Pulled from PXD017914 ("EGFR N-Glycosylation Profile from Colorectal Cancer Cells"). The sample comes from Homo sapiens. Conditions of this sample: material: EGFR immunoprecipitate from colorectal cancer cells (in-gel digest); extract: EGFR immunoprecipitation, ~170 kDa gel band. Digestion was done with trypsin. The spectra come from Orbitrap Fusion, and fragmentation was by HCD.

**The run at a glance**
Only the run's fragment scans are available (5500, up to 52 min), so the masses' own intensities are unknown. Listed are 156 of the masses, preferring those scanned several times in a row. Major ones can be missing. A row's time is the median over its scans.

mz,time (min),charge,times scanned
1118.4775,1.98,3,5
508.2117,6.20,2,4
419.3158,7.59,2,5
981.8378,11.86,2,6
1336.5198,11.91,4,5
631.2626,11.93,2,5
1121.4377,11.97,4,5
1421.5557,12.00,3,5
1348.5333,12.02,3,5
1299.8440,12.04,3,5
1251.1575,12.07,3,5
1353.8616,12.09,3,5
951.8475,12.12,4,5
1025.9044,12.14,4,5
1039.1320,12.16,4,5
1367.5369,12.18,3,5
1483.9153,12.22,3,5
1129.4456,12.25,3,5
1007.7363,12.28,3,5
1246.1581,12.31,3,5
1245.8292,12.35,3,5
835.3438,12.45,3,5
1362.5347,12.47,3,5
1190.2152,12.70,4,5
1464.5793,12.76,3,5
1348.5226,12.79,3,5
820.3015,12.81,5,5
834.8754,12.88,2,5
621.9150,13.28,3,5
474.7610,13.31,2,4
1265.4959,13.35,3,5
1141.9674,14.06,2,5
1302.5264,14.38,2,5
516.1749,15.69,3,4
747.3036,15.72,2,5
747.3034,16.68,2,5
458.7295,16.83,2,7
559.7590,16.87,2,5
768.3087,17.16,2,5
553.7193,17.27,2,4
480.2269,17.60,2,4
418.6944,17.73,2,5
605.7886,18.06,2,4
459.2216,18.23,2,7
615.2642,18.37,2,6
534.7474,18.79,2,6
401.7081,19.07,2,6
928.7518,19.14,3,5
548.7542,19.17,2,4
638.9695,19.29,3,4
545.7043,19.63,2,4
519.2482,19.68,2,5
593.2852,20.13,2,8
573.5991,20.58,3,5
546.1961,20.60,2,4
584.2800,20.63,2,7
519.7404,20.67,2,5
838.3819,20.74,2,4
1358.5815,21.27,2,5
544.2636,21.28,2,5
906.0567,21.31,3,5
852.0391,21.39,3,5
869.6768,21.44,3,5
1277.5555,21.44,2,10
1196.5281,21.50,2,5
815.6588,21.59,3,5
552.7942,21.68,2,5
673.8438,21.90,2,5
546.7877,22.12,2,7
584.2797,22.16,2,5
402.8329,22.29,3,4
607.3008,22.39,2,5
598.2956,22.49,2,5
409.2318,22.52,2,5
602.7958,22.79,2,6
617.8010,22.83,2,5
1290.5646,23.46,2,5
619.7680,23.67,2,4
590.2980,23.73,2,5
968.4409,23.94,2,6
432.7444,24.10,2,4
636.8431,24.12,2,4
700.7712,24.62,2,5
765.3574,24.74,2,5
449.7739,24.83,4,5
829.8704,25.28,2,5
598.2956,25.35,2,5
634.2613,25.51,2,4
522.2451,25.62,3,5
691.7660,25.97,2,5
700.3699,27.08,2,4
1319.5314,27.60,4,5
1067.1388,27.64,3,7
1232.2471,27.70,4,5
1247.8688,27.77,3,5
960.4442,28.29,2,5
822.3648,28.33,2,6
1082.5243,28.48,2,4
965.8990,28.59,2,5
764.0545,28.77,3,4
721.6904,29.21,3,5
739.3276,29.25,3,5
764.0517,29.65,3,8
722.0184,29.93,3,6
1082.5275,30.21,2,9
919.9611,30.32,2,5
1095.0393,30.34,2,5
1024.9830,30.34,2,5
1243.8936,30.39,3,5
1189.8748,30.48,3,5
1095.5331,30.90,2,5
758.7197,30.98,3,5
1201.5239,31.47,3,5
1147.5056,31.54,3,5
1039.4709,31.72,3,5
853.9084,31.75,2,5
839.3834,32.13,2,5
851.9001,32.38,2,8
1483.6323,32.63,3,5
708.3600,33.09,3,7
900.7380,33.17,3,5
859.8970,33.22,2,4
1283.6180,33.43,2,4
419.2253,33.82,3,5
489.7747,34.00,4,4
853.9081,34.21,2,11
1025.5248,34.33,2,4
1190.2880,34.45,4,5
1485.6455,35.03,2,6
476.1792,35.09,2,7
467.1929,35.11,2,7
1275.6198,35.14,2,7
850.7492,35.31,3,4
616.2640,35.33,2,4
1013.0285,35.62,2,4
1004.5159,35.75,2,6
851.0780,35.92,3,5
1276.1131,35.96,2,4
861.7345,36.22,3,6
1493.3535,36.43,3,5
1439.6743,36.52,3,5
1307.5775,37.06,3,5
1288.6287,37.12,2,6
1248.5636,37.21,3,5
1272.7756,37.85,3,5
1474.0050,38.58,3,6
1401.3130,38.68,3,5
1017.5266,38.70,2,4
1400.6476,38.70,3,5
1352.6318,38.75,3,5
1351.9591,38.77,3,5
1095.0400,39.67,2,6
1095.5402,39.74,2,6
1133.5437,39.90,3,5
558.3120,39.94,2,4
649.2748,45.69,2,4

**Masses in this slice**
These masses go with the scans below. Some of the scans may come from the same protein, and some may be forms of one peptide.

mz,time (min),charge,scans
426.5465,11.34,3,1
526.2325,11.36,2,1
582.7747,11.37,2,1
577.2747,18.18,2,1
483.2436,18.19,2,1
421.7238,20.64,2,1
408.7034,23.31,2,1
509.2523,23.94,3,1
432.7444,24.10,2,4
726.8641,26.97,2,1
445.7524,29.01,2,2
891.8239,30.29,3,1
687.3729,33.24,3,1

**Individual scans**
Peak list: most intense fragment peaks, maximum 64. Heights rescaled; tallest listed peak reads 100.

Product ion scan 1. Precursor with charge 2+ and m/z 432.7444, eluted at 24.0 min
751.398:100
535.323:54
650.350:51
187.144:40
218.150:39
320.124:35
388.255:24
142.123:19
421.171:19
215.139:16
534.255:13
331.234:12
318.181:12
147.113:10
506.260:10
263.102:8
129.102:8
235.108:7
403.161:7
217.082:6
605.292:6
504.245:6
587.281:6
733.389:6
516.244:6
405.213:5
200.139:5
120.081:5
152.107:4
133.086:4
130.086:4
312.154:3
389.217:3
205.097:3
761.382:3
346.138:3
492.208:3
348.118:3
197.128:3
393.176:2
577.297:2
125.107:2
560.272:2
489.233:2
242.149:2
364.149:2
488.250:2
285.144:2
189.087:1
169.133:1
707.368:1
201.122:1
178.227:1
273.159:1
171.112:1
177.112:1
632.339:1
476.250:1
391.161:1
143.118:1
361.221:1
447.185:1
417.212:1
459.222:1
Sequence: ITDFGLAK [99%]
Marked peaks:
mz,ion
751.398,y7
535.323,y5
650.350,y6
187.144,a2
218.150,y2
320.124,int(DFG)
388.255,y4
421.171,int(TDFG)
215.139,b2
534.255,b5
331.234,y3
318.181,int(FGL)
147.113,y1
506.260,a5
263.102,int(DF)
129.102,y1-H2O
235.108,int(DF-CO)
217.082,int(TD)
733.389,y7-H2O
516.244,b5-H2O
200.139,y2-H2O
120.081,imm F
130.086,y1-NH3
312.154,b3-H2O
389.217,int(FGLA)
205.097,int(FG)
346.138,int(TDF-H2O)
197.128,b2-H2O
242.149,int(GLA)
364.149,int(TDF)
189.087,int(TD-CO)
201.122,y2-NH3
171.112,int(GL)
632.339,y6-H2O
143.118,int(GL-CO)
459.222,b4-H2O

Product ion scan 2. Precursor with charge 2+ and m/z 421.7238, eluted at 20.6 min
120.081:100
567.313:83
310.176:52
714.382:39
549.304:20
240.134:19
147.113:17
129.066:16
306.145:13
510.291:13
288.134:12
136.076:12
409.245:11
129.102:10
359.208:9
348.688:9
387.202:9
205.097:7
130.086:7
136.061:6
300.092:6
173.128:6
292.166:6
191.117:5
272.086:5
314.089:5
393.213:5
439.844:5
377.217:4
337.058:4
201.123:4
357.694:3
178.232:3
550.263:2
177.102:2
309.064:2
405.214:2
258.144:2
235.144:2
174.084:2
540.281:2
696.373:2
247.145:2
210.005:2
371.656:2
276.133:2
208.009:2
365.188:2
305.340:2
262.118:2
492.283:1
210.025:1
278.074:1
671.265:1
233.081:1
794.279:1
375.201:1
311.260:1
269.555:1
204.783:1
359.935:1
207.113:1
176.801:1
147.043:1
Sequence: GAFGTVYK [99%]
Marked peaks:
mz,ion
120.081,imm F
567.313,y5
310.176,y2
714.382,y6
549.304,y5-H2O
240.134,int(GTV-H2O)
147.113,y1
129.066,b2
306.145,int(FGT)
510.291,y4
288.134,int(FGT-H2O)
136.076,imm Y
409.245,y3
129.102,y1-H2O
348.688,y6-H2O²⁺
205.097,int(FG)
130.086,y1-NH3
173.128,int(TV-CO)
292.166,y2-H2O
393.213,y7²⁺
201.123,int(TV)
357.694,y6²⁺
177.102,int(FG-CO)
405.214,int(FGTV)
258.144,int(GTV)
696.373,y6-H2O
276.133,b3
492.283,y4-H2O

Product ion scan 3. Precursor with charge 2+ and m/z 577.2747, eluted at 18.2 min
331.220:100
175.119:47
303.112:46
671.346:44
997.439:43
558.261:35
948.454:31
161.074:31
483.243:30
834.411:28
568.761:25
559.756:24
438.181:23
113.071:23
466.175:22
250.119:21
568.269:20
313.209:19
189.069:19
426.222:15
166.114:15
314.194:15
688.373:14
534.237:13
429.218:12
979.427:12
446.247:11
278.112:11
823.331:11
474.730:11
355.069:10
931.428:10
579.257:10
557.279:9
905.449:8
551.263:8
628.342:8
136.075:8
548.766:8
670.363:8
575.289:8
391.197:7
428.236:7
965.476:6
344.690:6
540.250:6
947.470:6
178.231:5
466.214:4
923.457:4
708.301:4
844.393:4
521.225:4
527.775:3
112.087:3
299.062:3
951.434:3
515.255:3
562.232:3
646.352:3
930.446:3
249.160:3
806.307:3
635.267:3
Sequence: GMNYLEDRR [99%]
Marked peaks:
mz,ion
331.220,y2
175.119,y1
303.112,b3
671.346,y5-NH3
558.261,y4-NH3
948.454,y7-NH3
161.074,a2
483.243,y7²⁺
834.411,y6-NH3
568.761,p-NH3²⁺
438.181,a4
466.175,b4
250.119,int(NY-CO)
568.269,p-H2O²⁺
313.209,y2-H2O
189.069,b2
426.222,y6²⁺
314.194,y2-NH3
688.373,y5
429.218,y3-NH3
979.427,b8
446.247,y3
278.112,int(NY)
823.331,b7
474.730,y7-NH3²⁺
579.257,b5
557.279,y4-H2O
551.263,a5
136.075,imm Y
548.766,y8²⁺
670.363,y5-H2O
575.289,y4
391.197,int(NYL)
428.236,y3-H2O
965.476,y7
344.690,y5²⁺
540.250,y8-NH3²⁺
947.470,y7-H2O
708.301,b6
521.225,int(YLED)
112.087,imm R-NH3
951.434,a8
562.232,b5-NH3
806.307,b7-NH3

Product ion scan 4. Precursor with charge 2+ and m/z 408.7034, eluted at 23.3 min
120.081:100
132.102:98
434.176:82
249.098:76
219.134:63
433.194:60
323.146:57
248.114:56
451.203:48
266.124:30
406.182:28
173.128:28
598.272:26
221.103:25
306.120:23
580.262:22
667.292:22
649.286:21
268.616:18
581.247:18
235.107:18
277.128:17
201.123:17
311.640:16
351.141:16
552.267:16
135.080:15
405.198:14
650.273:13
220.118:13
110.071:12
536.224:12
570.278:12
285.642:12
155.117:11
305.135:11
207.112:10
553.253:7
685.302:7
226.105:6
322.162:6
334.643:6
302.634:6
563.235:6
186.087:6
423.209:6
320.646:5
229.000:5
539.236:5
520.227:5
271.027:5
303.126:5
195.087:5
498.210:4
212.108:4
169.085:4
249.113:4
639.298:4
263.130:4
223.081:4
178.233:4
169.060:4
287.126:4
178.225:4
Sequence: QHGQFSL [95%]
Marked peaks:
mz,ion
120.081,imm F
132.102,y1
434.176,b4-NH3
249.098,b2-NH3
219.134,y2
433.194,b4-H2O
323.146,b3
248.114,b2-H2O
451.203,b4
266.124,b2
598.272,b5
306.120,b3-NH3
580.262,b5-H2O
667.292,b6-H2O
581.247,b5-NH3
235.107,int(FS)
201.123,y2-H2O
110.071,imm H
570.278,a5
305.135,b3-H2O
207.112,int(FS-CO)
685.302,b6
226.105,b4²⁺
334.643,b6-NH3²⁺
186.087,int(GQ)
423.209,a4
195.087,int(HG)

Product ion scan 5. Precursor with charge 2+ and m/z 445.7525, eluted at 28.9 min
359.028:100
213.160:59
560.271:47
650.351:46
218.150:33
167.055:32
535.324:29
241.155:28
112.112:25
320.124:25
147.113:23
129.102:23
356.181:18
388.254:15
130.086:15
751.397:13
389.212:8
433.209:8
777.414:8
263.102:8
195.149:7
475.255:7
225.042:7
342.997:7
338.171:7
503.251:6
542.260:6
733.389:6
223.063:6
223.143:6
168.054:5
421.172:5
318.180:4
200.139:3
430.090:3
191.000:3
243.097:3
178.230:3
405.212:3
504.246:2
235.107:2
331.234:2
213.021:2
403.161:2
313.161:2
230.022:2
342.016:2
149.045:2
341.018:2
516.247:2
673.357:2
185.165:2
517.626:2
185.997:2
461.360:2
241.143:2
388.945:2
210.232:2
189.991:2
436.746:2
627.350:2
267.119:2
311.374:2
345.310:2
Against scan 1, the neutral mass is about 26.02 Da heavier. Shared peaks include scan 1's y1, y2, y3, y4, y5, y6 and y7. Shifted by that mass: scan 1's b2 to 241.155, b5 to 560.271.
Sequence: (+26.02)-ITDFGLAK [85%]
Marked peaks:
mz,ion
213.160,a2
560.271,b5
650.351,y6
218.150,y2
535.324,y5
241.155,b2
112.112,a1
320.124,int(DFG)
147.113,y1
129.102,y1-H2O
356.181,b3
388.254,y4
130.086,y1-NH3
751.397,y7
433.209,int(DFGL)
263.102,int(DF)
475.255,a4
338.171,b3-H2O
503.251,b4
542.260,b5-H2O
733.389,y7-H2O
223.143,b2-H2O
421.172,int(TDFG)
318.180,int(FGL)
200.139,y2-H2O
235.107,int(DF-CO)
331.234,y3
673.357,b6
436.746,p-H2O²⁺

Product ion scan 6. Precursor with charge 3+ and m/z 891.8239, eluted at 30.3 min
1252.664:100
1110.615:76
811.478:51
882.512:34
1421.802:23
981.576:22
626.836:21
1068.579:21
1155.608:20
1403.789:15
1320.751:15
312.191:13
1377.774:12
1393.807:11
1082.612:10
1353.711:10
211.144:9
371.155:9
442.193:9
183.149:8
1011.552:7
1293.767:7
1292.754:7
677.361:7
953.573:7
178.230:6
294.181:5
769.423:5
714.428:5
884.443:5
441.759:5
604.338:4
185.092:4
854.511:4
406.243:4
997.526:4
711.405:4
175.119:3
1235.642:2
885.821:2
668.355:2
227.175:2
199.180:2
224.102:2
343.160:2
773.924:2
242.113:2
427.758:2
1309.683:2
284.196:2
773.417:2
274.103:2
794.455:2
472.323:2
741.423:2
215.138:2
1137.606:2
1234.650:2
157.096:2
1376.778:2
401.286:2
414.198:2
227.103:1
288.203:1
Sequence: LLQERELVEPLTPSGEAPNQALLR [99%]
Marked peaks:
mz,ion
1252.664,y12
1110.615,b9
811.478,y7
882.512,b7
1421.802,b12
981.576,b8
626.836,y12²⁺
1068.579,y10
1155.608,y11
1403.789,b12-H2O
1320.751,b11
312.191,int(PLT)
1393.807,a12
1353.711,y13
211.144,int(PL)
371.155,int(PSGE)
442.193,int(PSGEA)
183.149,int(PL-CO)
1011.552,y9
1293.767,a11+i
1292.754,a11
677.361,y13²⁺
953.573,a8
294.181,int(PLT-H2O)
769.423,b6
714.428,y6
441.759,b7²⁺
604.338,b10²⁺
185.092,int(PS)
854.511,a7
406.243,y7²⁺
711.405,b12²⁺
175.119,y1
1235.642,y12-NH3
885.821,p-H2O³⁺
668.355,y13-H2O²⁺
227.175,b2
199.180,a2
224.102,int(PSG-H2O)
343.160,int(TPSG)
773.924,y15-H2O²⁺+i
242.113,int(PSG)
773.417,y15-H2O²⁺
274.103,int(SGE)
794.455,y7-NH3
472.323,y4
741.423,a6
215.138,int(LT)
1137.606,y11-H2O
1234.650,y12-H2O
157.096,int(PS-CO)
401.286,y3
227.103,int(EP)
288.203,y2

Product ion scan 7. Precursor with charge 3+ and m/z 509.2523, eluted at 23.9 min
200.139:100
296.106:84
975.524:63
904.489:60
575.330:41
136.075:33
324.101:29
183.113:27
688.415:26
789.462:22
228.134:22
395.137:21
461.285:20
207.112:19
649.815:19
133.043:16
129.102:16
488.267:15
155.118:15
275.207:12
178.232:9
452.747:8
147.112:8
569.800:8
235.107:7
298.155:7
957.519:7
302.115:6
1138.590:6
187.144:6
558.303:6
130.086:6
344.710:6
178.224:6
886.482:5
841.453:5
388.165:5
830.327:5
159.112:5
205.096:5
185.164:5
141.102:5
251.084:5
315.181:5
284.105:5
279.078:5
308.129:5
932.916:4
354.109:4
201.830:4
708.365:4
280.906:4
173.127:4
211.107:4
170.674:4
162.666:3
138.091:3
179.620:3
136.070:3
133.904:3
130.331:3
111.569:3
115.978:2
Sequence: NLC(+57.02)YAN(+0.98)TINWKK [99%]
Marked peaks:
mz,ion
200.139,a2
296.106,int(C(+57.02)Y-CO)
975.524,y8
904.489,y7
575.330,y4
136.075,imm Y
324.101,int(C(+57.02)Y)
688.415,y5
789.462,y6
228.134,b2
395.137,int(C(+57.02)YA)
461.285,y3
207.112,int(YA-CO)
649.815,y10²⁺
133.043,imm C(cam)
129.102,y1-H2O
488.267,y8²⁺
275.207,y2
452.747,y7²⁺
147.112,y1
569.800,y9²⁺
235.107,int(YA)
957.519,y8-H2O
1138.590,y9
558.303,y4-NH3
130.086,y1-NH3
344.710,y5²⁺
886.482,y7-H2O
388.165,b3
315.181,int(WK)
211.107,b2-NH3

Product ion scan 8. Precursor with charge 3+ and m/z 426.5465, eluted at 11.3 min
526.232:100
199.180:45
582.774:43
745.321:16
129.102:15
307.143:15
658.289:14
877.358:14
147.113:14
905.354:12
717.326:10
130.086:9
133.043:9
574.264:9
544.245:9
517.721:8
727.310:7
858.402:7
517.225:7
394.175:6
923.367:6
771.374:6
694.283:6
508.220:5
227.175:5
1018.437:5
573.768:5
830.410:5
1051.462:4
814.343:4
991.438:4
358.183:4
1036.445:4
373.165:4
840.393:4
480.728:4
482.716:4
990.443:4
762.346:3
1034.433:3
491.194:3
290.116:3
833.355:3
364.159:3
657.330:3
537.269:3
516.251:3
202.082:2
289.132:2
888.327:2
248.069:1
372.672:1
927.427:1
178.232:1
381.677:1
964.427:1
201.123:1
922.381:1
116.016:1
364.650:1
Sequence: IISNRGENSC(+57.02)K [99%]
Marked peaks:
mz,ion
526.232,y9²⁺
199.180,a2
582.774,y10²⁺
129.102,y1-H2O
307.143,y2
147.113,y1
130.086,y1-NH3
133.043,imm C(cam)
574.264,y10-NH3²⁺
517.721,y9-NH3²⁺
517.225,y9-H2O²⁺
394.175,y3
694.283,y6
508.220,y4
227.175,b2
573.768,y10-H2O²⁺
1051.462,y9
358.183,int(SNR)
482.716,y8²⁺
1034.433,y9-NH3
491.194,y4-NH3
290.116,y2-NH3
833.355,y7-NH3
202.082,int(SN)
289.132,y2-H2O
248.069,int(SC(+57.02))
964.427,y8
201.123,int(IS)

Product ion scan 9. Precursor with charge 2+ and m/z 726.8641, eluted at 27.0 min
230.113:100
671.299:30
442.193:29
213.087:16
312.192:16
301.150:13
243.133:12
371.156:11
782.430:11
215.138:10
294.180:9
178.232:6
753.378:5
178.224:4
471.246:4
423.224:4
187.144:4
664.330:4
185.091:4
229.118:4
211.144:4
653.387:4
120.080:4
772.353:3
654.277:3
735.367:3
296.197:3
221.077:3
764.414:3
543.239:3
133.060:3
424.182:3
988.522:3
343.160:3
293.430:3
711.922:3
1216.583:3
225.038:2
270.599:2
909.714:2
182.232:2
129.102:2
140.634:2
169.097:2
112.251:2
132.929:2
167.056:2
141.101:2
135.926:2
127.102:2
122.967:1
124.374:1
Sequence: ELVEPLTPSGEAPN [99%]
Marked peaks:
mz,ion
230.113,y2
671.299,y7
442.193,int(PSGEA)
213.087,y2-NH3
312.192,int(PLT)
301.150,y3
243.133,b2
371.156,int(PSGE)
782.430,b7
215.138,a2
294.180,int(PLT-H2O)
471.246,b4
185.091,int(PS)
229.118,int(VE)
211.144,int(PL)
772.353,y8
654.277,y7-NH3
764.414,b7-H2O
133.060,y1
343.160,int(TPSG)
169.097,int(AP)
141.101,int(AP-CO)

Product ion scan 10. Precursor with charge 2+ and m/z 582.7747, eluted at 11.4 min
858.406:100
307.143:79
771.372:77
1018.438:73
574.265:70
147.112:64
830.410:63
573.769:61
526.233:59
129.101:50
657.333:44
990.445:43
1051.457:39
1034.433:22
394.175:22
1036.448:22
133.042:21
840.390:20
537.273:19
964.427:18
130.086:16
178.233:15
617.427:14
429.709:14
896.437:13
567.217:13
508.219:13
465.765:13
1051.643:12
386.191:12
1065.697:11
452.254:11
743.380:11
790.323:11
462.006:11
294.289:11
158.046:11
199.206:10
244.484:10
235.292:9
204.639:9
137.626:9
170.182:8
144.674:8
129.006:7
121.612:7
Relative to scan 8, the neutral mass is about 113.08 Da lighter. The peaks in common include that scan's y1, y2, y3, y4, y8, y9 and y9²⁺.
Sequence: ISNRGENSC(+57.02)K [99%]
Marked peaks:
mz,ion
858.406,b8
307.143,y2
771.372,b7
1018.438,b9
574.265,p-NH3²⁺
147.112,y1
830.410,a8
573.769,p-H2O²⁺
526.233,y9²⁺
129.101,y1-H2O
657.333,b6
990.445,a9
1051.457,y9
1034.433,y9-NH3
394.175,y3
133.042,imm C(cam)
840.390,b8-H2O
964.427,y8
130.086,y1-NH3
429.709,b8²⁺
508.219,y4
386.191,b7²⁺
743.380,a7

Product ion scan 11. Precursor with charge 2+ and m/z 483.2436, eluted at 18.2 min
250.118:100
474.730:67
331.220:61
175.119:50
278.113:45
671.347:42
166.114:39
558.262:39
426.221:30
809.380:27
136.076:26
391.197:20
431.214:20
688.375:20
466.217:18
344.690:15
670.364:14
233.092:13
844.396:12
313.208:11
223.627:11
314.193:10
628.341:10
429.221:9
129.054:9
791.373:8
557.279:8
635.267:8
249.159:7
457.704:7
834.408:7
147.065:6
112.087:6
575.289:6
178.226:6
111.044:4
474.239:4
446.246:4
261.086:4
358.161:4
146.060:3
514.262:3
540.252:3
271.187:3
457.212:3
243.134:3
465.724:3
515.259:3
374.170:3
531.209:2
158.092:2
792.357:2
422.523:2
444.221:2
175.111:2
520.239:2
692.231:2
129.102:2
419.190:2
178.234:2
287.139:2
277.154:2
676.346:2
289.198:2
Relative to scan 3, this peptide measures about 188.06 Da lighter. Recurring here: that scan's y1, y2, y3, y4, y5, y5²⁺ and y6²⁺. Shifted by that mass: that scan's b4 to 278.113 (b2 here), b5 to 391.197 (b3 here), b6 to 520.239 (b4 here), b7 to 635.267 (b5 here), b8 to 791.373 (b6 here).
Sequence: NYLEDRR [99%]
Marked peaks:
mz,ion
250.118,a2
474.730,p-NH3²⁺
331.220,y2
175.119,y1
278.113,b2
671.347,y5-NH3
558.262,y4-NH3
426.221,y6²⁺
136.076,imm Y
391.197,b3
688.375,y5
344.690,y5²⁺
670.364,y5-H2O
313.208,y2-H2O
314.193,y2-NH3
429.221,y3-NH3
791.373,b6
557.279,y4-H2O
635.267,b5
249.159,int(YL-CO)
834.408,y6-NH3
112.087,imm R-NH3
575.289,y4
474.239,p-H2O²⁺
446.246,y3
261.086,b2-NH3
358.161,int(LED)
514.262,int(LEDR)
243.134,int(LE)
374.170,b3-NH3
158.092,y1-NH3
520.239,b4
277.154,int(YL)

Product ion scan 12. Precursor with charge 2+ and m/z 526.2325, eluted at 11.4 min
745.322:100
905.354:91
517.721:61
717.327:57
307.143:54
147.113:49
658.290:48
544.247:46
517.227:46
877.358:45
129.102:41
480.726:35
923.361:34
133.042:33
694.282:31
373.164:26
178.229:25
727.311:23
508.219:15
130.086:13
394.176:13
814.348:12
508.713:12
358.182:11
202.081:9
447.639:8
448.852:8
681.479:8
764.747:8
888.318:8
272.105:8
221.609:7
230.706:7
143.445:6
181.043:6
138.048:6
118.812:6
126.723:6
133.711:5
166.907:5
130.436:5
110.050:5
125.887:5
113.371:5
Relative to scan 10, this peptide measures about 113.08 Da lighter. The peaks in common include scan 10's y1, y2, y3 and y4. Moved by the same mass, divided by the ion's charge: scan 10's b6 to 544.247 (b5 here), b7 to 658.290 (b6 here), b8 to 745.322 (b7 here), b8²⁺ to 373.164 (b7²⁺ here), b9 to 905.354 (b8 here).
Sequence: SNRGENSC(+57.02)K [99%]
Marked peaks:
mz,ion
745.322,b7
905.354,b8
517.721,p-NH3²⁺
717.327,a7
307.143,y2
147.113,y1
658.290,b6
544.247,b5
517.227,p-H2O²⁺
877.358,a8
129.102,y1-H2O
133.042,imm C(cam)
694.282,y6
373.164,b7²⁺
727.311,b7-H2O
508.219,y4
130.086,y1-NH3
394.176,y3
358.182,b3
202.081,b2
888.318,b8-NH3

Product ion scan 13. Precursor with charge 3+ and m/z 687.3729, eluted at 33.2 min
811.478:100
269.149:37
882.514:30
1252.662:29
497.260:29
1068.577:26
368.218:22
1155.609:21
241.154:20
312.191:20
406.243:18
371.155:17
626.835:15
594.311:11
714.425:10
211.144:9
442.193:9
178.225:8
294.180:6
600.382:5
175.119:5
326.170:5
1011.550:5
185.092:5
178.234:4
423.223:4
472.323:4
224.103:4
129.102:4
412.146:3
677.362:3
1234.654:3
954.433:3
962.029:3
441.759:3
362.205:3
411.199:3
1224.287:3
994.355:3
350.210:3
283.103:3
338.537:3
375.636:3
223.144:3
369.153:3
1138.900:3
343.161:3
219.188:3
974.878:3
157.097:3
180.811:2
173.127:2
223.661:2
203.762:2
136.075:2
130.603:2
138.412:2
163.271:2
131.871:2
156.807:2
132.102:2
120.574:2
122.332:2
Against scan 6, this peptide measures about 613.35 Da lighter. Recurring here: that scan's y7, y7²⁺, y9, y10, y11, y12, y12²⁺ and y13²⁺. Moved by the same mass: that scan's b8 to 368.218 (b3 here), b9 to 497.260 (b4 here).
Sequence: (+26.02)-ELVEPLTPSGEAPNQALLR [90%]
Marked peaks:
mz,ion
811.478,y7
269.149,b2
882.514,y8
1252.662,y12
497.260,b4
1068.577,y10
368.218,b3
1155.609,y11
241.154,a2
312.191,int(PLT)
406.243,y7²⁺
371.155,int(PSGE)
626.835,y12²⁺
594.311,b5
714.425,y6
211.144,int(PL)
442.193,int(PSGEA)
294.180,int(PLT-H2O)
600.382,y5
175.119,y1
326.170,int(VEP)
1011.550,y9
185.092,int(PS)
472.323,y4
677.362,y13²⁺
1234.654,y12-H2O
441.759,y8²⁺
411.199,int(APNQ)
350.210,b3-H2O
343.161,int(TPSG)
157.097,int(PS-CO)

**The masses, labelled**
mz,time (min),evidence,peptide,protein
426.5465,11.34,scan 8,IISNRGENSC(+57.02)K,EGFR
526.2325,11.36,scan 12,SNRGENSC(+57.02)K,EGFR
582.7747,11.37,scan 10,ISNRGENSC(+57.02)K,EGFR
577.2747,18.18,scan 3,GMNYLEDRR,EGFR
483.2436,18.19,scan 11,NYLEDRR,EGFR
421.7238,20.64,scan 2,GAFGTVYK,EGFR (or a close relative)
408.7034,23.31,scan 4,QHGQFSL,EGFR
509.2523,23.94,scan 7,NLC(+57.02)YAN(+0.98)TINWKK,EGFR
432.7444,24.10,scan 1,ITDFGLAK,EGFR
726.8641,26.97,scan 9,ELVEPLTPSGEAPN,EGFR
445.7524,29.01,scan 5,(+26.02)-ITDFGLAK,EGFR
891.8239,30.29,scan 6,LLQERELVEPLTPSGEAPNQALLR,EGFR
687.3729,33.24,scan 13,(+26.02)-ELVEPLTPSGEAPNQALLR,EGFR

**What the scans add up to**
- Scans 1, 2, 3, 4, 5, 6, 7, 8, 9, 10, 11, 12 and 13: 12 peptides of Epidermal growth factor receptor (EGFR, P00533). These scans cover residues 432-438, 468-479, 490-500, 682-705, 721-728, 824-832 and 853-860 of its 1210 residues. 1 of the peptides could also come from a close relative.